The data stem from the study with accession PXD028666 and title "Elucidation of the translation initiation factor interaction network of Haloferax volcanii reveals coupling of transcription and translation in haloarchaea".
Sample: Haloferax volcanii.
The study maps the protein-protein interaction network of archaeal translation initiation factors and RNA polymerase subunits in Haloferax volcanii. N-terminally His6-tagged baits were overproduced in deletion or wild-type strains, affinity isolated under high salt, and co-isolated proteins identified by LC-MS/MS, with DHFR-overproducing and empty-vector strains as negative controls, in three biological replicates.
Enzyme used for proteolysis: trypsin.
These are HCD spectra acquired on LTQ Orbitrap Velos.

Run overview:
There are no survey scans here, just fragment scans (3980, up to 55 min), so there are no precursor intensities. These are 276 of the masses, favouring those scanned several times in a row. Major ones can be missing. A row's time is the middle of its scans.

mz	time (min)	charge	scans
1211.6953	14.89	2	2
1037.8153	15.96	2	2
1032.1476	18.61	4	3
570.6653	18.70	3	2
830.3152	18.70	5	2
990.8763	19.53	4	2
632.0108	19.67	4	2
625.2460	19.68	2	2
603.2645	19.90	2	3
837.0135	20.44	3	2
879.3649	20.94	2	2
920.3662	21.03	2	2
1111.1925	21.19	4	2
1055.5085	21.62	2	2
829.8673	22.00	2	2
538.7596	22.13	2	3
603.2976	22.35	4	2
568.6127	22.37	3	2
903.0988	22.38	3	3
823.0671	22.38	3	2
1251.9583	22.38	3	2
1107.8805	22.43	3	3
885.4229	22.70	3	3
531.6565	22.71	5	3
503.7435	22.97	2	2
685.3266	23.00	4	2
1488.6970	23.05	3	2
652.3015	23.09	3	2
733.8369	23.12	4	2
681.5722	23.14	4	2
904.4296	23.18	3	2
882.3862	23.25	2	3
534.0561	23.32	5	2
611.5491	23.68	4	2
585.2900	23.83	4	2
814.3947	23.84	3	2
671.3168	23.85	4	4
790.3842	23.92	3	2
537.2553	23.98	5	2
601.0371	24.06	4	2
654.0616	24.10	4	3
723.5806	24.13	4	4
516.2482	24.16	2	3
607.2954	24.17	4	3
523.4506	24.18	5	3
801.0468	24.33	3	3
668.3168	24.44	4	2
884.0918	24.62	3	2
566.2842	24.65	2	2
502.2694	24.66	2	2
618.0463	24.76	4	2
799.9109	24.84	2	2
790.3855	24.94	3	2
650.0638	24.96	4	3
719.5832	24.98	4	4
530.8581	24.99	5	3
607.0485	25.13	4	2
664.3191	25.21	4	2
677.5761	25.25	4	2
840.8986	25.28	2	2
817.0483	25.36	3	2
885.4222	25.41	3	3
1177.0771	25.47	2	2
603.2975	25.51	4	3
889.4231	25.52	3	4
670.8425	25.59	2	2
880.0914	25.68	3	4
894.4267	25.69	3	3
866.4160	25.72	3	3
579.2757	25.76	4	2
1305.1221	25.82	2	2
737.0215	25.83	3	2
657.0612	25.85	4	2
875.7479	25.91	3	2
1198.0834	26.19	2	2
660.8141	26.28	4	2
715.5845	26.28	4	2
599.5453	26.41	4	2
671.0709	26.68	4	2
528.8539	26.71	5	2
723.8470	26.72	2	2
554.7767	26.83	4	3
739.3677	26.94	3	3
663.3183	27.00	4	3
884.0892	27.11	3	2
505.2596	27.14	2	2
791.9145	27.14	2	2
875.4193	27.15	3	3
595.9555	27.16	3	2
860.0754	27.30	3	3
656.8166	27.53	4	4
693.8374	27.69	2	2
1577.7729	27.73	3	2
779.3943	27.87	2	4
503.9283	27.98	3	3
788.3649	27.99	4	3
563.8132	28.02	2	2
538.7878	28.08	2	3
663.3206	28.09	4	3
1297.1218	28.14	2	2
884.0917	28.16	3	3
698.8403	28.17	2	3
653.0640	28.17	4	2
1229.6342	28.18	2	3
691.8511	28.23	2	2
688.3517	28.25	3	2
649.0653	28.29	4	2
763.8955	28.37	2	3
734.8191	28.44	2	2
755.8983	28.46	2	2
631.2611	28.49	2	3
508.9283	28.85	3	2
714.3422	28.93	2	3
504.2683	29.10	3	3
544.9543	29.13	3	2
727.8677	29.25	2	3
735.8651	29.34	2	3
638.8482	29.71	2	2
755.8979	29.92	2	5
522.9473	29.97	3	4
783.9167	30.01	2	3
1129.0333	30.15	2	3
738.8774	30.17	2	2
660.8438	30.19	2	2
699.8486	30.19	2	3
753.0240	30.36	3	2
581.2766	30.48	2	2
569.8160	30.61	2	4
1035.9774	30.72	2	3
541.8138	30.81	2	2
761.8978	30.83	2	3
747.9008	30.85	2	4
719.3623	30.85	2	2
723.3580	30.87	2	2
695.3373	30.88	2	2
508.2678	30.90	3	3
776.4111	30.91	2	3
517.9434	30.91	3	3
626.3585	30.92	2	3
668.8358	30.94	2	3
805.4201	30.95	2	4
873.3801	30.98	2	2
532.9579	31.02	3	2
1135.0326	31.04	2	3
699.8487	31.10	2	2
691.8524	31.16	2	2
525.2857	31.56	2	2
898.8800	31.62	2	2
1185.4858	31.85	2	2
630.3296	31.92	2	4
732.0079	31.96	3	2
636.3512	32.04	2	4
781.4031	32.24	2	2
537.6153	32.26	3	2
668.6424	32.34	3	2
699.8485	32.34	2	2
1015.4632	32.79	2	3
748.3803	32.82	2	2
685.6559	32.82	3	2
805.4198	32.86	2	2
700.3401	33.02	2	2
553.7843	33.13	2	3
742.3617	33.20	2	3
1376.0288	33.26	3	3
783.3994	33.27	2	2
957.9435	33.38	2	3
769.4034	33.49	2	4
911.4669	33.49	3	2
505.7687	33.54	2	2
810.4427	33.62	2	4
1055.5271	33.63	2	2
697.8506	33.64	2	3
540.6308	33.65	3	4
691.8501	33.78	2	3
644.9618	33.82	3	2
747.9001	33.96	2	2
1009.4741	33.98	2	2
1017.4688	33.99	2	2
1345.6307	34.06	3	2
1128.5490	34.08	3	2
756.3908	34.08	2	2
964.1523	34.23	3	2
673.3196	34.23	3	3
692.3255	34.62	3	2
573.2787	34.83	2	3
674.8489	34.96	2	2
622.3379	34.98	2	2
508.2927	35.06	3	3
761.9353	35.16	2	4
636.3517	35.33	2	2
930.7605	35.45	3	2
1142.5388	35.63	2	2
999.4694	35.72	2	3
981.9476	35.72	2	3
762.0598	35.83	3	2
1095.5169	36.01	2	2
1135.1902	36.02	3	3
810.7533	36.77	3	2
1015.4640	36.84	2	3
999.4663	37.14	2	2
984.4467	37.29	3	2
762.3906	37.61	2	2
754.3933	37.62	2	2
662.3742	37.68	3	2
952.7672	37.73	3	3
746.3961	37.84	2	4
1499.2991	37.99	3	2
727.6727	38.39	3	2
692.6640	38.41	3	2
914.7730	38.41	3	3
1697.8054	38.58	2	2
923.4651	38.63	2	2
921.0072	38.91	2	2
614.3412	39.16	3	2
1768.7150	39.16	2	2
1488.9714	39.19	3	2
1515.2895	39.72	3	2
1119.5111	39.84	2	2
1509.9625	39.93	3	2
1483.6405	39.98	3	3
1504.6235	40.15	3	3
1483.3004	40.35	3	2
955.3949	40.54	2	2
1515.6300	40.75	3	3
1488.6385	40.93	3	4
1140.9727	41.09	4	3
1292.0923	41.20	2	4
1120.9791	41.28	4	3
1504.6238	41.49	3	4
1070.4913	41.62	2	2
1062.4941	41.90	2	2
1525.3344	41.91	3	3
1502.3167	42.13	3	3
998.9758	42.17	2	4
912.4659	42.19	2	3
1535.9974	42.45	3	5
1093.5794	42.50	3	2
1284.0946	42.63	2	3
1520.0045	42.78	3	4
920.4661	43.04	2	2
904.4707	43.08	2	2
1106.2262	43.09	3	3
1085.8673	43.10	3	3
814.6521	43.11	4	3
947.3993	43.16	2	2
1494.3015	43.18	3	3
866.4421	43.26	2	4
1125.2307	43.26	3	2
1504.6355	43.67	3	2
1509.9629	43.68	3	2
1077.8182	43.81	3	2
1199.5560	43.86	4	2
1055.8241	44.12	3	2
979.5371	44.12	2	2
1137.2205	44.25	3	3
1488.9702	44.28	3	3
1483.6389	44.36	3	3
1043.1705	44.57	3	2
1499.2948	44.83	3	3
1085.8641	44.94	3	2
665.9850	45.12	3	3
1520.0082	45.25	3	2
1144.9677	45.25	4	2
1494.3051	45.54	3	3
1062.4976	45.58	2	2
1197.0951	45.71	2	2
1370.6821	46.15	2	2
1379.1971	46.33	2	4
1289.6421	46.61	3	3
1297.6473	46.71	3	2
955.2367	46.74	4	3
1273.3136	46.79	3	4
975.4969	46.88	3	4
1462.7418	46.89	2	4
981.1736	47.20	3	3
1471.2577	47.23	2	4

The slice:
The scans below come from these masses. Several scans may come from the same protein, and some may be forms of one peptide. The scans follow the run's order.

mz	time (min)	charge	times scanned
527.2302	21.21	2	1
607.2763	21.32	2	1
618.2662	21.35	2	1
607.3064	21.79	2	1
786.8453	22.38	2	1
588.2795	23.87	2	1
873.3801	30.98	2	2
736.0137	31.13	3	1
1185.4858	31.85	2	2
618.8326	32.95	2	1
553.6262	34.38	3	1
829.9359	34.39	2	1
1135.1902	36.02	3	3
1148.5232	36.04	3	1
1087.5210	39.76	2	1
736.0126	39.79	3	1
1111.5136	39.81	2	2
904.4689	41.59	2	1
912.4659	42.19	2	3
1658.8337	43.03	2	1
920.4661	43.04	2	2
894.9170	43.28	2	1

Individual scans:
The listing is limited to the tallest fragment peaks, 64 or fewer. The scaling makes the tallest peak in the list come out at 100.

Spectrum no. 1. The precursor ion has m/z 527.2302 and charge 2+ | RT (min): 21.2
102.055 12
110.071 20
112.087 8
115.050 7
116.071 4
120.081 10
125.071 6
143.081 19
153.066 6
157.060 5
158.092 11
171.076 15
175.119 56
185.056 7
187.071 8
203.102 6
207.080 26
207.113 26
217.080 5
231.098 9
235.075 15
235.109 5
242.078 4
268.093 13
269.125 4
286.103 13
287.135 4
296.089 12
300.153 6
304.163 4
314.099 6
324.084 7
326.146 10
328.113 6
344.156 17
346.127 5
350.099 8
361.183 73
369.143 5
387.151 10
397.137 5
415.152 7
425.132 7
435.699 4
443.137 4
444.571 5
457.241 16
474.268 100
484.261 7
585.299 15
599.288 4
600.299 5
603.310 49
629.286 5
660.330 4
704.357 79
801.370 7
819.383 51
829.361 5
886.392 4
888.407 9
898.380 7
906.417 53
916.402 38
Fragment ions: [(175.119, "y1"), (304.163, "y2"), (361.183, "y3"), (474.268, "y4"), (603.310, "y5"), (704.357, "y6"), (819.383, "y7"), (906.417, "y8"), (235.075, "b2"), (350.099, "b3"), (158.092, "y1-NH3"), (287.135, "y2-NH3"), (344.156, "y3-NH3"), (457.241, "y4-NH3"), (585.299, "y5-H2O"), (801.370, "y7-H2O"), (888.407, "y8-H2O"), (171.076, "b2-CH4SO"), (286.103, "b3-CH4SO"), (387.151, "b4-CH4SO"), (207.080, "a2"), (187.071, "internal GE"), (203.102, "internal TE-CO"), (231.098, "internal TE"), (300.153, "internal ELG"), (328.113, "internal DTE-H2O"), (346.127, "internal DTE"), (102.055, "E immonium"), (112.087, "R-NH3 immonium")]
Top candidate: M(+15.99)SDTELGER - 99%

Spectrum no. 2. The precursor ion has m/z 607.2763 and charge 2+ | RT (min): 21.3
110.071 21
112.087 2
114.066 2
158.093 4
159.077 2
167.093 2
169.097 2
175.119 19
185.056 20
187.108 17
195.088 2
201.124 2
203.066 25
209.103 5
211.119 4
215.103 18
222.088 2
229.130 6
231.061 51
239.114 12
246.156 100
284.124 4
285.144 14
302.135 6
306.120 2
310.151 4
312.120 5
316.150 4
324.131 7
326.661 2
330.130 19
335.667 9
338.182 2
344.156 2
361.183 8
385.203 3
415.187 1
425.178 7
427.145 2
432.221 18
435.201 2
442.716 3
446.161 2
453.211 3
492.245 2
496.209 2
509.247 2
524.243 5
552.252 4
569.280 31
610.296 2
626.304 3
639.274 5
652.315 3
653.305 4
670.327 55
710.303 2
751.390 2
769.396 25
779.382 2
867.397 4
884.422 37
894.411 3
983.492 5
Fragment ions: [(175.119, "y1"), (246.156, "y2"), (361.183, "y3"), (432.221, "y4"), (569.280, "y5"), (285.144, "y5++"), (670.327, "y6"), (335.667, "y6++"), (769.396, "y7"), (385.203, "y7++"), (884.422, "y8"), (442.716, "y8++"), (983.492, "y9"), (492.245, "y9++"), (231.061, "b2"), (330.130, "b3"), (158.093, "y1-NH3"), (229.130, "y2-NH3"), (344.156, "y3-NH3"), (552.252, "y5-NH3"), (652.315, "y6-H2O"), (653.305, "y6-NH3"), (326.661, "y6-H2O++"), (751.390, "y7-H2O"), (867.397, "y8-NH3"), (312.120, "b3-H2O"), (427.145, "b4-H2O"), (203.066, "a2"), (302.135, "a3"), (187.108, "internal DV-CO"), (201.124, "internal VT"), (209.103, "internal HA"), (211.119, "internal TH-CO"), (215.103, "internal DV"), (239.114, "internal TH"), (310.151, "internal THA"), (316.150, "internal DVT"), (324.131, "internal HAD"), (338.182, "internal VTH"), (425.178, "internal THAD"), (453.211, "internal DVTH"), (110.071, "H immonium"), (112.087, "R-NH3 immonium")]
Top candidate: DDVDVTHADAR - 99%

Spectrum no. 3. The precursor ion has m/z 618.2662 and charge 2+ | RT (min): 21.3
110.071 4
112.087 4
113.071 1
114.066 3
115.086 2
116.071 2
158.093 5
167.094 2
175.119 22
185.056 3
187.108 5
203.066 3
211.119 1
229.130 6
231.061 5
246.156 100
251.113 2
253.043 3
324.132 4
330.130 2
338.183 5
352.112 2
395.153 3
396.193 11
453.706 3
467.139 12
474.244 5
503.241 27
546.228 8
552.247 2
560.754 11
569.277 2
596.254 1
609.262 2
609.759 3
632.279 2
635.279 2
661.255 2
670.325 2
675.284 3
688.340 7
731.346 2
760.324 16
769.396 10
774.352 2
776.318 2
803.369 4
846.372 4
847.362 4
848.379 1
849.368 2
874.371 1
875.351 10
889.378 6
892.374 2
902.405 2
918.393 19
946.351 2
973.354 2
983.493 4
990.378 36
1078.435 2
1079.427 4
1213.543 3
Fragment ions: no assignments
Top candidate: unassigned

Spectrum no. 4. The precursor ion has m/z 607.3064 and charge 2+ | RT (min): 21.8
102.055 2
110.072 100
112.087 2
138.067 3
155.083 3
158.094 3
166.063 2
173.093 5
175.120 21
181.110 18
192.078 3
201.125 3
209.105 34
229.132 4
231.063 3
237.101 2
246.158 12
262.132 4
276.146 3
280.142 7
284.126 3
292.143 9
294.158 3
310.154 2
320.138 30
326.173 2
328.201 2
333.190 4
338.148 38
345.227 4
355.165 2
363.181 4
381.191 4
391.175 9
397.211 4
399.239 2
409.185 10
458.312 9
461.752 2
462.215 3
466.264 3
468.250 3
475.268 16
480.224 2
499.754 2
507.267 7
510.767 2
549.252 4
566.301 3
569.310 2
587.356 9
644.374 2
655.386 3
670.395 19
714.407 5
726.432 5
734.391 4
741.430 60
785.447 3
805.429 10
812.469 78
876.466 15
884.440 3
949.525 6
Fragment ions: [(175.120, "y1"), (246.158, "y2"), (345.227, "y3"), (458.312, "y4"), (587.356, "y5"), (734.391, "y6"), (805.429, "y7"), (876.466, "y8"), (507.267, "y9++"), (338.148, "b3"), (409.185, "b4"), (480.224, "b5"), (158.094, "y1-NH3"), (229.132, "y2-NH3"), (328.201, "y3-NH3"), (670.395, "y6-CH4SO"), (741.430, "y7-CH4SO"), (812.469, "y8-CH4SO"), (949.525, "y9-CH4SO"), (475.268, "y9-CH4SO++"), (320.138, "b3-H2O"), (391.175, "b4-H2O"), (462.215, "b5-H2O"), (102.055, "a1"), (173.093, "a2"), (310.154, "a3"), (381.191, "a4"), (181.110, "internal AH-CO"), (209.105, "internal AH"), (280.142, "internal AHA"), (110.072, "H immonium"), (112.087, "R-NH3 immonium")]
Top candidate: EAHAAM(+15.99)ELVAR - 90%

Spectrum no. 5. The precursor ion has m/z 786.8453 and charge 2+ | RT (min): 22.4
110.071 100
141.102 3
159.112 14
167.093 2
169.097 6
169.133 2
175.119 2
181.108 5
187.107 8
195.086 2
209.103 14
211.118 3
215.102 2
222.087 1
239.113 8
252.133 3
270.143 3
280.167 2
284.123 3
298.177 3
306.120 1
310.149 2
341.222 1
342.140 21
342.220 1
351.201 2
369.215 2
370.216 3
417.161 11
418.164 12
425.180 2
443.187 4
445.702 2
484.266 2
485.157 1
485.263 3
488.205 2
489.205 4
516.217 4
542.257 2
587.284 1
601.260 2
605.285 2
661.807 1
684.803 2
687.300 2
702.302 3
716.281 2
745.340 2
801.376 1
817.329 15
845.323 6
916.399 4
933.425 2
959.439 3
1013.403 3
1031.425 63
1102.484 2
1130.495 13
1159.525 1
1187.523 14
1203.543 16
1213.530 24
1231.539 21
Fragment ions: [(342.140, "y3"), (443.187, "y4"), (542.257, "y5"), (187.107, "b2"), (702.302, "b6"), (817.329, "b7"), (916.399, "b8"), (1031.425, "b9"), (516.217, "b9++"), (1130.495, "b10"), (1231.539, "b11"), (684.803, "b12++"), (425.180, "y4-H2O"), (169.097, "b2-H2O"), (1213.530, "b11-H2O"), (159.112, "a2"), (1203.543, "a11"), (181.108, "internal HA-CO"), (209.103, "internal HA"), (211.118, "internal TH-CO"), (215.102, "internal DV"), (239.113, "internal TH"), (310.149, "internal THA"), (110.071, "H immonium")]
Top candidate: SVEDRDDVDVTHAD - 99%

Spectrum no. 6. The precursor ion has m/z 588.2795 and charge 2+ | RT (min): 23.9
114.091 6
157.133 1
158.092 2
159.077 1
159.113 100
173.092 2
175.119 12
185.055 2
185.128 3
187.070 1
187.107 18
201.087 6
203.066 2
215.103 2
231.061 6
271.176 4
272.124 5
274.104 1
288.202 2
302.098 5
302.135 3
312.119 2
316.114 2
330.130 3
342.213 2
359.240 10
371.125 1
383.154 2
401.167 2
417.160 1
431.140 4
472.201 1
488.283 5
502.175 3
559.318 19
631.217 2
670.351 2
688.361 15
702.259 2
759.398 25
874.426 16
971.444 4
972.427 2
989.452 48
Fragment ions: [(175.119, "y1"), (288.202, "y2"), (359.240, "y3"), (488.283, "y4"), (559.318, "y5"), (688.361, "y6"), (759.398, "y7"), (874.426, "y8"), (989.452, "y9"), (187.107, "b2"), (302.135, "b3"), (417.160, "b4"), (158.092, "y1-NH3"), (271.176, "y2-NH3"), (342.213, "y3-NH3"), (670.351, "y6-H2O"), (971.444, "y9-H2O"), (972.427, "y9-NH3"), (159.113, "a2"), (157.133, "internal AI-CO"), (159.077, "internal DA-CO"), (173.092, "internal AE-CO"), (185.128, "internal AI"), (187.070, "internal DA"), (201.087, "internal AE"), (203.066, "internal DD-CO"), (215.103, "internal VD"), (231.061, "internal DD"), (272.124, "internal AEA"), (302.098, "internal DDA"), (316.114, "internal DAE"), (330.130, "internal VDD"), (401.167, "internal VDDA"), (431.140, "internal DDAE")]
Top candidate: SVDDAEAEAIR - 99%

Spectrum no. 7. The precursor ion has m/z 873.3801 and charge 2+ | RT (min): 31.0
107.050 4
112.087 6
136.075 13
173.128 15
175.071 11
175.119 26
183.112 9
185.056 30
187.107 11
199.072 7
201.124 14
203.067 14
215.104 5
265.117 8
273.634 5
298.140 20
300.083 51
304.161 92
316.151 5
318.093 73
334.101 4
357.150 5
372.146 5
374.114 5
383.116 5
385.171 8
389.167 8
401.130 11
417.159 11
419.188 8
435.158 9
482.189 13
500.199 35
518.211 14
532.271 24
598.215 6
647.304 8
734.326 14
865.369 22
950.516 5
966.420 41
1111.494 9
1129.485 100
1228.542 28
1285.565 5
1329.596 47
Fragment ions: [(175.119, "y1"), (304.161, "y2"), (419.188, "y3"), (532.271, "y4"), (647.304, "y5"), (734.326, "y6"), (865.369, "y7"), (966.420, "y8"), (1129.485, "y9"), (1228.542, "y10"), (1329.596, "y11"), (203.067, "b2"), (318.093, "b3"), (417.159, "b4"), (518.211, "b5"), (185.056, "b2-H2O"), (300.083, "b3-H2O"), (500.199, "b5-H2O"), (175.071, "a2"), (389.167, "a4"), (173.128, "internal VT-CO"), (183.112, "internal VT-H2O"), (187.107, "internal DV-CO"), (201.124, "internal VT"), (215.104, "internal DV"), (265.117, "internal YT"), (298.140, "internal DVT-H2O"), (316.151, "internal DVT"), (112.087, "R-NH3 immonium"), (136.075, "Y immonium")]
Top candidate: DSDVTVYTMSDIDER - 99%

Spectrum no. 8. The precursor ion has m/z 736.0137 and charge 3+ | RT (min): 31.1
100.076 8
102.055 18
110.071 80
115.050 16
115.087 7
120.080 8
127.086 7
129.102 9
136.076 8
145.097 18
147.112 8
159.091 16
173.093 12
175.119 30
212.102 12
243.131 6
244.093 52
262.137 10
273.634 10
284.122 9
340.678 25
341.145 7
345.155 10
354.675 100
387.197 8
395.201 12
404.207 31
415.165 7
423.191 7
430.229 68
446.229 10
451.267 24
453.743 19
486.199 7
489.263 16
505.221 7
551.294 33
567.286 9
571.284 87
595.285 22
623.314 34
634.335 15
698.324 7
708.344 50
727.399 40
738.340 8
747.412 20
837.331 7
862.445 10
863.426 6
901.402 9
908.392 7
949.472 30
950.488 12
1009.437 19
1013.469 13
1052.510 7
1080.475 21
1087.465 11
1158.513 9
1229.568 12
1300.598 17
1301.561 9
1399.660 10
Fragment ions: [(175.119, "y1"), (551.294, "y4"), (698.324, "y5"), (1013.469, "y8"), (173.093, "b2"), (595.285, "b6"), (1009.437, "b9"), (505.221, "b9++"), (1080.475, "b10"), (387.197, "y3-NH3"), (634.335, "y5-CH4SO"), (747.412, "y6-CH4SO"), (862.445, "y7-CH4SO"), (949.472, "y8-CH4SO"), (212.102, "b3-H2O"), (145.097, "a2"), (567.286, "a6"), (486.199, "internal PW(+15.99)DA"), (102.055, "E immonium"), (110.071, "H immonium"), (120.080, "F immonium"), (159.091, "W immonium")]
Top candidate: ATGVEHPW(+15.99)DAISDLM(+15.99)FTQR - 65% or ATGVEHP(+15.99)WDAISDLM(+15.99)FTQR - 5% or none of these - 30%

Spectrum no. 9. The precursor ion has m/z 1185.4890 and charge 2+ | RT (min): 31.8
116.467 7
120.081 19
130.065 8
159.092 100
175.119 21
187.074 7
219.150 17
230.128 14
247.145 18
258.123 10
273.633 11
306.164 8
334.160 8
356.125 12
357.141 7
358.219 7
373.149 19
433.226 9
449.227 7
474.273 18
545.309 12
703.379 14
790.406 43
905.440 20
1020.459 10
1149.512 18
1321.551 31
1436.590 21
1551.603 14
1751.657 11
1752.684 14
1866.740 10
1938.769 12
Fragment ions: [(175.119, "y1"), (474.273, "y4"), (545.309, "y5"), (703.379, "y7"), (790.406, "y8"), (905.440, "y9"), (1020.459, "y10"), (1149.512, "y11"), (1321.551, "y13"), (1436.590, "y14"), (1551.603, "y15"), (1751.657, "y17"), (1866.740, "y18"), (247.145, "b2"), (433.226, "b3"), (219.150, "a2"), (187.074, "internal AD"), (258.123, "internal WA"), (306.164, "internal FW-CO"), (334.160, "internal FW"), (120.081, "F immonium"), (159.092, "W immonium")]
Top candidate: VFWADAEDDGDEDDSSAAGIER - 99%

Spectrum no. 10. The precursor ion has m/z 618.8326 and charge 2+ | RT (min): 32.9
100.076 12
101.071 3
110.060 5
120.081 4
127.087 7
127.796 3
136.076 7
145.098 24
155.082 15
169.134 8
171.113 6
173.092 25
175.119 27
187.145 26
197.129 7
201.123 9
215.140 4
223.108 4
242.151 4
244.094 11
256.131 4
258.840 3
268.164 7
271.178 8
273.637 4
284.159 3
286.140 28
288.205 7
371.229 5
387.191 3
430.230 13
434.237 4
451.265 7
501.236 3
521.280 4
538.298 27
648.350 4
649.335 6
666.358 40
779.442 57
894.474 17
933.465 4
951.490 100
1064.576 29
Fragment ions: [(175.119, "y1"), (288.205, "y2"), (451.265, "y3"), (538.298, "y4"), (666.358, "y5"), (779.442, "y6"), (894.474, "y7"), (951.490, "y8"), (1064.576, "y9"), (173.092, "b2"), (271.178, "y2-NH3"), (434.237, "y3-NH3"), (648.350, "y5-H2O"), (649.335, "y5-NH3"), (155.082, "b2-H2O"), (268.164, "b3-H2O"), (145.098, "a2"), (171.113, "internal LG"), (187.145, "internal TL-CO"), (197.129, "internal TL-H2O"), (215.140, "internal TL"), (242.151, "internal IQ"), (286.140, "internal LGD"), (387.191, "internal TLGD"), (101.071, "Q immonium"), (136.076, "Y immonium")]
Top candidate: ATLGDIQSYLR - 99%

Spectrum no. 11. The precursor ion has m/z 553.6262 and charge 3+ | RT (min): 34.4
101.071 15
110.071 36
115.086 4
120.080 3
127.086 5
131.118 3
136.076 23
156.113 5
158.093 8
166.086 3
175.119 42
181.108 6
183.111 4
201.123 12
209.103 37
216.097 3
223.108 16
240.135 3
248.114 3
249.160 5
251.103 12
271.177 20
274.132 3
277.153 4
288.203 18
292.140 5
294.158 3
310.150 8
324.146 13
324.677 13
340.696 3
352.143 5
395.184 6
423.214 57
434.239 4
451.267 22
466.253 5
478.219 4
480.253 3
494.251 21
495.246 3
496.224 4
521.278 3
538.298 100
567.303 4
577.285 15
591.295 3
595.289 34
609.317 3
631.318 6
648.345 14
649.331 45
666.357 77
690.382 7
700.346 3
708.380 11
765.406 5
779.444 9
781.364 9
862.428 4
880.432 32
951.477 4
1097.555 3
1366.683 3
Against scan 10, the neutral mass is about 422.21 Da heavier. Shared peaks include scan 10's y1, y2, y3, y4, y5 and y6.
Fragment ions: [(175.119, "y1"), (288.203, "y2"), (451.267, "y3"), (538.298, "y4"), (666.357, "y5"), (779.444, "y6"), (423.214, "b3"), (494.251, "b4"), (708.380, "b6"), (765.406, "b7"), (880.432, "b8"), (158.093, "y1-NH3"), (271.177, "y2-NH3"), (434.239, "y3-NH3"), (648.345, "y5-H2O"), (649.331, "y5-NH3"), (324.677, "y5-H2O++"), (577.285, "b5-H2O"), (862.428, "b8-H2O"), (466.253, "a4"), (181.108, "internal HA-CO"), (209.103, "internal HA"), (216.097, "internal QS"), (223.108, "internal SY-CO"), (249.160, "internal YL-CO"), (251.103, "internal SY"), (277.153, "internal YL"), (292.140, "internal HAT-H2O"), (310.150, "internal HAT"), (324.146, "internal WH"), (395.184, "internal WHA"), (101.071, "Q immonium"), (110.071, "H immonium"), (136.076, "Y immonium")]
Top candidate: VWHATLGDIQSYLR - 99%

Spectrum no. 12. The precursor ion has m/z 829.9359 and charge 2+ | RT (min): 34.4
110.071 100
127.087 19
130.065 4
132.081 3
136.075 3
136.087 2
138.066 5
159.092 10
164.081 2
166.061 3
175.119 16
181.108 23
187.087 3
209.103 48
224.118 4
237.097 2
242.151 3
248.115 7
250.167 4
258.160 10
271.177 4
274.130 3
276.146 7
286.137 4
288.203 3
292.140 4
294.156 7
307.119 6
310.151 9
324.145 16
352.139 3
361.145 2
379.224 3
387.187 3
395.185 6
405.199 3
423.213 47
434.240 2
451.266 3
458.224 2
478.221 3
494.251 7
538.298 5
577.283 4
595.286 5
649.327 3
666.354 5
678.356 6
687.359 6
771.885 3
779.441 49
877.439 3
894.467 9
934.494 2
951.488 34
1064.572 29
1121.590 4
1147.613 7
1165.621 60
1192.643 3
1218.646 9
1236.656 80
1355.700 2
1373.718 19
Same neutral mass as scan 11, in a different charge state and at about the same time. Shared peaks include scan 11's b3, b4, y1, y2, y3, y4, y5 and y6.
Fragment ions: [(175.119, "y1"), (288.203, "y2"), (451.266, "y3"), (538.298, "y4"), (666.354, "y5"), (779.441, "y6"), (894.467, "y7"), (951.488, "y8"), (1064.572, "y9"), (1165.621, "y10"), (1236.656, "y11"), (1373.718, "y12"), (687.359, "y12++"), (423.213, "b3"), (494.251, "b4"), (271.177, "y2-NH3"), (434.240, "y3-NH3"), (649.327, "y5-NH3"), (877.439, "y7-NH3"), (1147.613, "y10-H2O"), (1218.646, "y11-H2O"), (1355.700, "y12-H2O"), (678.356, "y12-H2O++"), (771.885, "y13-NH3++"), (405.199, "b3-H2O"), (577.283, "b5-H2O"), (258.160, "a2"), (181.108, "internal HA-CO"), (209.103, "internal HA"), (242.151, "internal IQ"), (292.140, "internal HAT-H2O"), (310.151, "internal HAT"), (324.145, "internal WH"), (387.187, "internal TLGD"), (395.185, "internal WHA"), (110.071, "H immonium"), (136.075, "Y immonium"), (159.092, "W immonium")]
Top candidate: VWHATLGDIQSYLR - 99%

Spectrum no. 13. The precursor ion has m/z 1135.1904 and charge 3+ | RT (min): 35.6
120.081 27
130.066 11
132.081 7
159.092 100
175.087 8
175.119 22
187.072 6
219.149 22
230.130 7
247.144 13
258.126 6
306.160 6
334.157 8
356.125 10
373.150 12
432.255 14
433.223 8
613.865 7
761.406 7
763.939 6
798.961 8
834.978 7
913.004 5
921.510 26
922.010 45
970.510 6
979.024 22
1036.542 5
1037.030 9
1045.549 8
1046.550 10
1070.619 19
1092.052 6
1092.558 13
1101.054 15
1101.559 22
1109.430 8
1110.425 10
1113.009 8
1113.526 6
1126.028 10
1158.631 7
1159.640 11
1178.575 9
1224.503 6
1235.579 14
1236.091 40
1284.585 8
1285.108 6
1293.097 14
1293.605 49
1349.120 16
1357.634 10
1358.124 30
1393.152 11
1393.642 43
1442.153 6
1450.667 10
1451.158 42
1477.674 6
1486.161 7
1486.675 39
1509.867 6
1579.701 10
Fragment ions: [(175.119, "y1"), (432.255, "y4"), (761.406, "y7"), (1070.619, "y10"), (613.865, "y11++"), (798.961, "y15++"), (921.510, "y18++"), (979.024, "y19++"), (1036.542, "y20++"), (1101.054, "y21++"), (1235.579, "y24++"), (1293.097, "y25++"), (1357.634, "y26++"), (1393.152, "y27++"), (1450.667, "y28++"), (1486.161, "y29++"), (247.144, "b2"), (433.223, "b3"), (1486.675, "b28++"), (1579.701, "b30++"), (913.004, "y18-NH3++"), (970.510, "y19-NH3++"), (1092.052, "y21-H2O++"), (1092.558, "y21-NH3++"), (1284.585, "y25-NH3++"), (1349.120, "y26-NH3++"), (1442.153, "y28-NH3++"), (1477.674, "b28-H2O++"), (219.149, "a2"), (187.072, "internal AD"), (230.130, "internal WA-CO"), (258.126, "internal WA"), (306.160, "internal FW-CO"), (334.157, "internal FW"), (373.150, "internal WAD"), (120.081, "F immonium"), (159.092, "W immonium"), (922.010, "y18++ 13C"), (1101.559, "y21++ 13C")]
Top candidate: VFWADAEDDGD(-18.01)EDDSSAAGIERPLVVTESVAR - 40% or VFWADAEDD(-18.01)GDEDDSSAAGIERPLVVTESVAR - 40% or VFWADAEDDGDE(-18.01)DDSSAAGIERPLVVTESVAR - 5% or none of these - 15%

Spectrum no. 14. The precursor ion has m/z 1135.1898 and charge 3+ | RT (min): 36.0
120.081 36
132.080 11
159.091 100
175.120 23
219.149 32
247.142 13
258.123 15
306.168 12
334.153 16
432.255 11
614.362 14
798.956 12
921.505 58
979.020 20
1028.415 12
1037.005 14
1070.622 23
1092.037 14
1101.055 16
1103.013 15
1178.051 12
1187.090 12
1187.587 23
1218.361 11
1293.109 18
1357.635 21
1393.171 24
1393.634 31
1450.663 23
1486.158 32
Fragment ions: [(175.120, "y1"), (432.255, "y4"), (1070.622, "y10"), (798.956, "y15++"), (921.505, "y18++"), (979.020, "y19++"), (1101.055, "y21++"), (1187.090, "y23++"), (1293.109, "y25++"), (1357.635, "y26++"), (1450.663, "y28++"), (1486.158, "y29++"), (247.142, "b2"), (1092.037, "y21-H2O++"), (219.149, "a2"), (258.123, "internal WA"), (334.153, "internal FW"), (120.081, "F immonium"), (159.091, "W immonium"), (1187.587, "y23++ 13C")]
Top candidate: VFWADAED(-18.01)DGDEDDSSAAGIERPLVVTESVAR - 15% or VFWADAEDD(-18.01)GDEDDSSAAGIERPLVVTESVAR - 15% or none of these - 70%

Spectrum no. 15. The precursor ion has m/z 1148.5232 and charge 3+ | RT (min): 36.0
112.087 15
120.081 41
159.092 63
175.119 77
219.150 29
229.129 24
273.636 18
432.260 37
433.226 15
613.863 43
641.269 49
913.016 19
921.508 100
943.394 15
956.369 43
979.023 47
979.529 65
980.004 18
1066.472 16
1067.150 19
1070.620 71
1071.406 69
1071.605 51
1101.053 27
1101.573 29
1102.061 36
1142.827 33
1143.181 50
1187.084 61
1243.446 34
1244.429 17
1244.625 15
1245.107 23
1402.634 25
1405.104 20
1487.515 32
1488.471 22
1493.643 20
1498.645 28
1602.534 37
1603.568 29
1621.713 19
Fragment ions: [(175.119, "y1"), (432.260, "y4"), (1070.620, "y10"), (613.863, "y11++"), (921.508, "y18++"), (979.023, "y19++"), (1101.053, "y21++"), (1187.084, "y23++"), (1066.472, "y30+++"), (433.226, "b3"), (641.269, "b5"), (956.369, "b8"), (1071.406, "b9"), (1243.446, "b11"), (1487.515, "b13"), (1602.534, "b14"), (229.129, "y2-NH3"), (219.150, "a2"), (1142.827, "p-NH3+++"), (112.087, "R-NH3 immonium"), (120.081, "F immonium"), (159.092, "W immonium"), (979.529, "y19++ 13C")]
Top candidate: VFWADAEDDGDEDDSSAAGIERPLVVTESVAR, carrying a sodium ion in place of a proton (+21.982 Da) at an undetermined site - 40% or none of these - 60%

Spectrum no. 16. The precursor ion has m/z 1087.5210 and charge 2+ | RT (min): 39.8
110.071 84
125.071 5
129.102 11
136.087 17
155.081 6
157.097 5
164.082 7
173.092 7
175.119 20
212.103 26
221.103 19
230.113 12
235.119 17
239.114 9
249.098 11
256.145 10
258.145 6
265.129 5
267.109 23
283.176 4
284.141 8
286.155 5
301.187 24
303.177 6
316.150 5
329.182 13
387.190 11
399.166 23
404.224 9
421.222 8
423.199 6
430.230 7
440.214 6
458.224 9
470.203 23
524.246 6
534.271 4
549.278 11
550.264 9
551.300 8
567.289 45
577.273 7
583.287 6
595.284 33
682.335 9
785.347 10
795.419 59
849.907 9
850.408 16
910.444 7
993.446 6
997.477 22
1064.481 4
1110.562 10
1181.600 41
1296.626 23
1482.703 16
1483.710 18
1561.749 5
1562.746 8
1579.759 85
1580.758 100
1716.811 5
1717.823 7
Fragment ions: [(175.119, "y1"), (303.177, "y2"), (404.224, "y3"), (682.335, "y5"), (795.419, "y6"), (910.444, "y7"), (997.477, "y8"), (1110.562, "y9"), (1181.600, "y10"), (1296.626, "y11"), (1482.703, "y12"), (1579.759, "y13"), (1716.811, "y14"), (173.092, "b2"), (230.113, "b3"), (329.182, "b4"), (458.224, "b5"), (595.284, "b6"), (993.446, "b9"), (1064.481, "b10"), (286.155, "y2-NH3"), (534.271, "y4-NH3"), (1561.749, "y13-H2O"), (849.907, "y14-H2O++"), (155.081, "b2-H2O"), (212.103, "b3-H2O"), (440.214, "b5-H2O"), (577.273, "b6-H2O"), (301.187, "a4"), (430.230, "a5"), (567.289, "a6"), (129.102, "internal GV-CO"), (157.097, "internal GV"), (235.119, "internal HP"), (239.114, "internal EH-CO"), (249.098, "internal EH-H2O"), (256.145, "internal PW-CO"), (258.145, "internal TGV"), (267.109, "internal EH"), (284.141, "internal PW"), (316.150, "internal ISD"), (387.190, "internal TGVE"), (399.166, "internal PWD"), (423.199, "internal GVEH"), (470.203, "internal PWDA"), (583.287, "internal PWDAI"), (110.071, "H immonium"), (850.408, "y14-H2O++ 13C"), (1483.710, "y12 13C"), (1562.746, "y13-H2O 13C"), (1580.758, "y13 13C"), (1717.823, "y14 13C")]
Top candidate: ATGVEHPWDAISDLMFTQR - 99%

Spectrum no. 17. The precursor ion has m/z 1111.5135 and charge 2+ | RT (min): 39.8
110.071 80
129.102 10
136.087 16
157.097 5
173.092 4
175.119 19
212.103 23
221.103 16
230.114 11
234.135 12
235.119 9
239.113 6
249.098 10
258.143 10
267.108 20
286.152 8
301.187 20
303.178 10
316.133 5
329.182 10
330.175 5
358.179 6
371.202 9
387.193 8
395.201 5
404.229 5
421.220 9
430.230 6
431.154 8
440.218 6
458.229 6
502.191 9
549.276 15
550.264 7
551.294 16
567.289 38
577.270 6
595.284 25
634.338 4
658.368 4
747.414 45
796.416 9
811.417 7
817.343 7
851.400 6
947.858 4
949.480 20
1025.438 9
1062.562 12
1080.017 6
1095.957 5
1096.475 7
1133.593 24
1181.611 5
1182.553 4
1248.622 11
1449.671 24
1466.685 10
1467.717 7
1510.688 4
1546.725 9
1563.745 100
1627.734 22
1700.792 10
Compared with scan 16, this peptide measures about 47.99 Da heavier. Recurring here: scan 16's b2, b3, b4, b5, b6, y1, y2 and y3. Shifted by that mass: that scan's y13 to 1627.734.
Fragment ions: [(175.119, "y1"), (303.178, "y2"), (404.229, "y3"), (551.294, "y4"), (811.417, "y6"), (1627.734, "y13"), (173.092, "b2"), (230.114, "b3"), (329.182, "b4"), (458.229, "b5"), (595.284, "b6"), (1025.438, "b9"), (1096.475, "b10"), (286.152, "y2-NH3"), (387.193, "y3-NH3"), (747.414, "y6-CH4SO"), (949.480, "y8-CH4SO"), (1062.562, "y9-CH4SO"), (1133.593, "y10-CH4SO"), (1248.622, "y11-CH4SO"), (1466.685, "y12-CH4SO"), (1563.745, "y13-CH4SO"), (212.103, "b3-H2O"), (440.218, "b5-H2O"), (577.270, "b6-H2O"), (301.187, "a4"), (430.230, "a5"), (567.289, "a6"), (258.143, "internal TGV"), (431.154, "internal PW(+31.99)D"), (502.191, "internal PW(+31.99)DA"), (110.071, "H immonium")]
Top candidate: ATGVEHPW(+31.99)DAISDLM(+15.99)FTQR - 85% or none of these - 15%

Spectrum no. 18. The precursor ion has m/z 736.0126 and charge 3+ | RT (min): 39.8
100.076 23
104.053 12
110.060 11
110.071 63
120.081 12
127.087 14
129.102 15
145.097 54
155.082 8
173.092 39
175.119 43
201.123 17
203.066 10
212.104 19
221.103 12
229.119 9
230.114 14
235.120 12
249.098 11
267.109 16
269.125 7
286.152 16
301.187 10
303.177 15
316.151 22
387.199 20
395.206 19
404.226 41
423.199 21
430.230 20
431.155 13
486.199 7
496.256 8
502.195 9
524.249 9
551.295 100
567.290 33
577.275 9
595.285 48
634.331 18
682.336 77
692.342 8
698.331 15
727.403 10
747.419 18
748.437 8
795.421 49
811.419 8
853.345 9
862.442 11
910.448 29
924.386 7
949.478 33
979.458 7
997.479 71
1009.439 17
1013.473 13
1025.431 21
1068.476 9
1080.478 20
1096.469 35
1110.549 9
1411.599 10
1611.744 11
Relative to scan 17, this peptide measures about 16.00 Da lighter. Recurring here: scan 17's b3, b6, b9, b10, y1, y2, y3 and y4. Moved by the same mass: scan 17's y6 to 795.421, y13 to 1611.744.
Fragment ions: [(175.119, "y1"), (303.177, "y2"), (404.226, "y3"), (551.295, "y4"), (682.336, "y5"), (795.421, "y6"), (910.448, "y7"), (997.479, "y8"), (1110.549, "y9"), (1611.744, "y13"), (173.092, "b2"), (230.114, "b3"), (595.285, "b6"), (692.342, "b7"), (1025.431, "b9"), (1096.469, "b10"), (1411.599, "b13"), (286.152, "y2-NH3"), (387.199, "y3-NH3"), (979.458, "y8-H2O"), (155.082, "b2-H2O"), (212.104, "b3-H2O"), (577.275, "b6-H2O"), (145.097, "a2"), (567.290, "a6"), (1068.476, "a10"), (201.123, "internal IS"), (203.066, "internal SD"), (229.119, "internal VE"), (235.120, "internal HP"), (249.098, "internal EH-H2O"), (267.109, "internal EH"), (316.151, "internal ISD"), (423.199, "internal GVEH"), (431.155, "internal PW(+31.99)D"), (502.195, "internal PW(+31.99)DA"), (104.053, "M immonium"), (110.071, "H immonium"), (120.081, "F immonium")]
Top candidate: ATGVEHPW(+31.99)DAISDLMFTQR - 85% or none of these - 15%

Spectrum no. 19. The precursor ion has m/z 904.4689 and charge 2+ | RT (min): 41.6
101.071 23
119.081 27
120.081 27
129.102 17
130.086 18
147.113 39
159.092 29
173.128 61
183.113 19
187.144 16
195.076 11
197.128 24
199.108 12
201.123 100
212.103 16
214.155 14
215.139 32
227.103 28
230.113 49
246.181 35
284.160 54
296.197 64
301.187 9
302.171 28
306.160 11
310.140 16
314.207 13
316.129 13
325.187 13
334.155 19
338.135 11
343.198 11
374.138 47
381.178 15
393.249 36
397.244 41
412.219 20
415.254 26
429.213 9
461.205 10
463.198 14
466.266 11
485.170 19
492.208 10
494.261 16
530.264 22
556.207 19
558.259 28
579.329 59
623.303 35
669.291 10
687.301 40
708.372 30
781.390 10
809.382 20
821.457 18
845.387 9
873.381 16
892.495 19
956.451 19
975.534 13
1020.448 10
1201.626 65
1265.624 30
Fragment ions: [(147.113, "y1"), (246.181, "y2"), (393.249, "y3"), (579.329, "y4"), (708.372, "y5"), (821.457, "y6"), (892.495, "y7"), (1265.624, "y10"), (201.123, "b2"), (314.207, "b3"), (415.254, "b4"), (129.102, "y1-H2O"), (130.086, "y1-NH3"), (975.534, "y8-CH4SO"), (1201.626, "y10-CH4SO"), (183.113, "b2-H2O"), (296.197, "b3-H2O"), (397.244, "b4-H2O"), (173.128, "a2"), (187.144, "internal LT-CO"), (197.128, "internal LT-H2O"), (199.108, "internal PE-CO"), (212.103, "internal TQ-H2O"), (215.139, "internal LT"), (227.103, "internal PE"), (230.113, "internal TQ"), (284.160, "internal SLT-H2O"), (302.171, "internal SLT"), (306.160, "internal WF-CO"), (316.129, "internal EW"), (325.187, "internal LTQ-H2O"), (334.155, "internal WF"), (343.198, "internal LTQ"), (374.138, "internal PEM(+15.99)"), (429.213, "internal LEW"), (461.205, "internal EM(+15.99)AL"), (463.198, "internal EWF"), (558.259, "internal PEM(+15.99)AL"), (687.301, "internal PEM(+15.99)ALE"), (101.071, "Q immonium"), (120.081, "F immonium"), (159.092, "W immonium")]
Top candidate: LSLTQPEM(+15.99)ALEWFVK - 99%

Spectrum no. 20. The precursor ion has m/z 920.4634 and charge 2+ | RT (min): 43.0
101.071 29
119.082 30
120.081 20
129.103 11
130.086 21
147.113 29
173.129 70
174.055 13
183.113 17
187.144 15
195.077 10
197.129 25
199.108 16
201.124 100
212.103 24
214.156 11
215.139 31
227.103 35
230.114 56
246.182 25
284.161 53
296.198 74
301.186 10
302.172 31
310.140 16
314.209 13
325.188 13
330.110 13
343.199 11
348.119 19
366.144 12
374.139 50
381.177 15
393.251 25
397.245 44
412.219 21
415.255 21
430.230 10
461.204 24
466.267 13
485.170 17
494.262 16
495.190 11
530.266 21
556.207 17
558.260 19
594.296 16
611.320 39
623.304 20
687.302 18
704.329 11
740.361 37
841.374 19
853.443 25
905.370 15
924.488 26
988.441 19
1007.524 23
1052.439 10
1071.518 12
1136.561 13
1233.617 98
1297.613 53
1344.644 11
Against scan 19, the neutral mass is about 31.99 Da heavier. Shared peaks include scan 19's b2, b3, b4, y1, y2 and y3. Moved by the same mass: scan 19's y4 to 611.320, y5 to 740.361, y6 to 853.443, y7 to 924.488, y10 to 1297.613.
Fragment ions: [(147.113, "y1"), (246.182, "y2"), (393.251, "y3"), (611.320, "y4"), (740.361, "y5"), (853.443, "y6"), (924.488, "y7"), (1071.518, "y8"), (1297.613, "y10"), (201.124, "b2"), (314.209, "b3"), (415.255, "b4"), (129.103, "y1-H2O"), (130.086, "y1-NH3"), (594.296, "y4-NH3"), (1007.524, "y8-CH4SO"), (1136.561, "y9-CH4SO"), (1233.617, "y10-CH4SO"), (704.329, "y11-H2O++"), (183.113, "b2-H2O"), (296.198, "b3-H2O"), (397.245, "b4-H2O"), (173.129, "a2"), (187.144, "internal LT-CO"), (197.129, "internal LT-H2O"), (199.108, "internal PE-CO"), (212.103, "internal TQ-H2O"), (215.139, "internal LT"), (227.103, "internal PE"), (230.114, "internal TQ"), (284.161, "internal SLT-H2O"), (302.172, "internal SLT"), (325.188, "internal LTQ-H2O"), (330.110, "internal EW(+31.99)-H2O"), (343.199, "internal LTQ"), (348.119, "internal EW(+31.99)"), (366.144, "internal W(+31.99)F"), (374.139, "internal PEM(+15.99)"), (430.230, "internal SLTQ"), (461.204, "internal LEW(+31.99)"), (495.190, "internal EW(+31.99)F"), (558.260, "internal PEM(+15.99)AL"), (687.302, "internal PEM(+15.99)ALE"), (101.071, "Q immonium"), (120.081, "F immonium")]
Top candidate: LSLTQPEM(+15.99)ALEW(+31.99)FVK - 90%

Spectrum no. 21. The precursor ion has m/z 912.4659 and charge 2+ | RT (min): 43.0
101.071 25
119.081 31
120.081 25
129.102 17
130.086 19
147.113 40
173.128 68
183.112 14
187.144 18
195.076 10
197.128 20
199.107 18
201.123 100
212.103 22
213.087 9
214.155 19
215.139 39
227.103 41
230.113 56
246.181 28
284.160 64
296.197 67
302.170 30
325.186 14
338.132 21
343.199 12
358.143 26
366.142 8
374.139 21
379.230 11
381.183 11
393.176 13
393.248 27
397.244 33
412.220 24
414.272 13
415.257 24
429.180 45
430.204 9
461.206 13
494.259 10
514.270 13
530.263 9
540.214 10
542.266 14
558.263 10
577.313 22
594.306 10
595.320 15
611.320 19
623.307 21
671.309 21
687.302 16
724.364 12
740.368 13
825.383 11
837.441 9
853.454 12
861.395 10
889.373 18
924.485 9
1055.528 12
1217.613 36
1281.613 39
Compared with scan 20, the neutral mass is about 15.99 Da lighter. Shared peaks include scan 20's b4, y1, y2, y3, y4, y5, y6 and y7. Moved by the same mass: scan 20's y8 to 1055.528, y10 to 1281.613.
Fragment ions: [(147.113, "y1"), (246.181, "y2"), (393.248, "y3"), (611.320, "y4"), (740.368, "y5"), (853.454, "y6"), (924.485, "y7"), (1055.528, "y8"), (1281.613, "y10"), (201.123, "b2"), (415.257, "b4"), (129.102, "y1-H2O"), (130.086, "y1-NH3"), (183.112, "b2-H2O"), (296.197, "b3-H2O"), (397.244, "b4-H2O"), (173.128, "a2"), (284.160, "internal SLT-H2O"), (302.170, "internal SLT"), (325.186, "internal LTQ-H2O"), (343.199, "internal LTQ"), (358.143, "internal PEM"), (429.180, "internal PEMA"), (461.206, "internal LEW(+31.99)"), (542.266, "internal PEMAL"), (671.309, "internal PEMALE"), (101.071, "Q immonium"), (120.081, "F immonium")]
Top candidate: LSLTQPEMALEW(+31.99)FVK - 90%

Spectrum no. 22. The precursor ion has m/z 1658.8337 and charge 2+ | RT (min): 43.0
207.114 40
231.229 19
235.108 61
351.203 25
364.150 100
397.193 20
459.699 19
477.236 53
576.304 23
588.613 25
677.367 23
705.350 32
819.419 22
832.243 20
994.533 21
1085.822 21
Fragment ions: [(351.203, "y3"), (994.533, "y10"), (235.108, "b2"), (364.150, "b3"), (477.236, "b4"), (576.304, "b5"), (705.350, "b6"), (207.114, "a2")]
Top candidate: SFELVEVNPILDEHNETATLATELAASAFGK - 60% or none of these - 40%

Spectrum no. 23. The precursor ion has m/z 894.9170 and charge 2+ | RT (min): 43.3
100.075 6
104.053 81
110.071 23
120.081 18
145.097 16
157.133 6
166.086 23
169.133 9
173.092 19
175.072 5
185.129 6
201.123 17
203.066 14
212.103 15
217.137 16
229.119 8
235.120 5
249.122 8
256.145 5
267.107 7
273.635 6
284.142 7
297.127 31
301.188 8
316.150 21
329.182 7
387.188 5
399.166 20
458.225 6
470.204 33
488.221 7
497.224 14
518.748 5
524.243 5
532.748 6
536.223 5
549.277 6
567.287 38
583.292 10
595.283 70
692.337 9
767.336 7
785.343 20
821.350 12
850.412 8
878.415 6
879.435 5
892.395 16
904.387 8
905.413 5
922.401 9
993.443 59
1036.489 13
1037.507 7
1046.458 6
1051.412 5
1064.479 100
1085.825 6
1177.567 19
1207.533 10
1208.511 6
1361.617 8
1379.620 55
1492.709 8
Relative to scan 16, this peptide measures about 385.21 Da lighter. Recurring here: scan 16's b2, b4, b5, b6, b9 and b10. Moved by the same mass: that scan's y5 to 297.127 (y2 here).
Fragment ions: [(166.086, "y1"), (297.127, "y2"), (173.092, "b2"), (329.182, "b4"), (458.225, "b5"), (595.283, "b6"), (692.337, "b7"), (878.415, "b8"), (993.443, "b9"), (497.224, "b9++"), (1064.479, "b10"), (532.748, "b10++"), (1177.567, "b11"), (1379.620, "b13"), (1492.709, "b14"), (212.103, "b3-H2O"), (488.221, "b9-H2O++"), (1361.617, "b13-H2O"), (145.097, "a2"), (301.188, "a4"), (567.287, "a6"), (1036.489, "a10"), (157.133, "internal AI-CO"), (175.072, "internal SD-CO"), (185.129, "internal AI"), (201.123, "internal IS"), (203.066, "internal SD"), (229.119, "internal VE"), (235.120, "internal HP"), (267.107, "internal EH"), (316.150, "internal ISD"), (387.188, "internal TGVE"), (399.166, "internal PWD"), (470.204, "internal PWDA"), (536.223, "internal HPWD"), (104.053, "M immonium"), (110.071, "H immonium"), (120.081, "F immonium")]
Top candidate: ATGVEHPWDAISDLMF - 99%

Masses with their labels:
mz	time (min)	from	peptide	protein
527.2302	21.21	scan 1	M(+15.99)SDTELGER	Lrp/AsnC family transcriptional regulator (A0A8T5C575)
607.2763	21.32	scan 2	DDVDVTHADAR	ATP-binding protein (A0A8T5CEP5)
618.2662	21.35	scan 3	no label	-
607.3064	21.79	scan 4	EAHAAM(+15.99)ELVAR	rocF
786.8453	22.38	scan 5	SVEDRDDVDVTHAD	ATP-binding protein (A0A8T5CEP5)
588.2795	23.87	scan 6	SVDDAEAEAIR	rocF
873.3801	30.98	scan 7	DSDVTVYTMSDIDER	rocF
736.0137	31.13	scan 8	ATGVEHPW(+15.99)DAISDLM(+15.99)FTQR (uncertain)	ATP-binding protein (A0A8T5CEP5), if the peptide is right
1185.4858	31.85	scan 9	VFWADAEDDGDEDDSSAAGIER	ATP-binding protein (A0A8T5CEP5)
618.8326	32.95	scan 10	ATLGDIQSYLR	Lrp/AsnC family transcriptional regulator (A0A8T5C575)
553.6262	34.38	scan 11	VWHATLGDIQSYLR	Lrp/AsnC family transcriptional regulator (A0A8T5C575)
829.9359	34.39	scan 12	VWHATLGDIQSYLR	Lrp/AsnC family transcriptional regulator (A0A8T5C575)
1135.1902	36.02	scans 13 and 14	VFWADAEDDGD(-18.01)EDDSSAAGIERPLVVTESVAR (only a guess)	ATP-binding protein (A0A8T5CEP5), if the peptide is right
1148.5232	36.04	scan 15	VFWADAEDDGDEDDSSAAGIERPLVVTESVAR + a sodium ion in place of a proton (+21.982 Da) (site open) (only a guess)	ATP-binding protein (A0A8T5CEP5), if the peptide is right
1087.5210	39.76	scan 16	ATGVEHPWDAISDLMFTQR	ATP-binding protein (A0A8T5CEP5)
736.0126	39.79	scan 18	ATGVEHPW(+31.99)DAISDLMFTQR	ATP-binding protein (A0A8T5CEP5)
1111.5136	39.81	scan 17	ATGVEHPW(+31.99)DAISDLM(+15.99)FTQR	ATP-binding protein (A0A8T5CEP5)
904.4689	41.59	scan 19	LSLTQPEM(+15.99)ALEWFVK	ATP-binding protein (A0A8T5CEP5)
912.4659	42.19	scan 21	LSLTQPEMALEW(+31.99)FVK	ATP-binding protein (A0A8T5CEP5)
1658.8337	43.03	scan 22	SFELVEVNPILDEHNETATLATELAASAFGK (uncertain)	rocF, if the peptide is right
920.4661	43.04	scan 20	LSLTQPEM(+15.99)ALEW(+31.99)FVK	ATP-binding protein (A0A8T5CEP5)
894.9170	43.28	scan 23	ATGVEHPWDAISDLMF	ATP-binding protein (A0A8T5CEP5)

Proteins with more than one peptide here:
- Scans 1, 10, 11 and 12: 3 peptides of Lrp/AsnC family transcriptional regulator (JK351_17830, A0A8T5C575). These scans cover residues 42-50 and 131-144 of its 174 residues.
- Scans 2, 5, 9, 16, 17, 18, 19, 20, 21 and 23: 6 peptides of ATP-binding protein (JK351_12610, A0A8T5CEP5). These scans cover residues 36-57, 69-87, 94-108 and 124-139 of its 474 residues. Scans 8, 13, 14 and 15 may belong here too.
- Scans 4, 6 and 7: 3 peptides of Arginase (rocF, D4GZ04). These scans cover residues 176-201 and 250-260 of its 299 residues. Scan 22 may belong here too.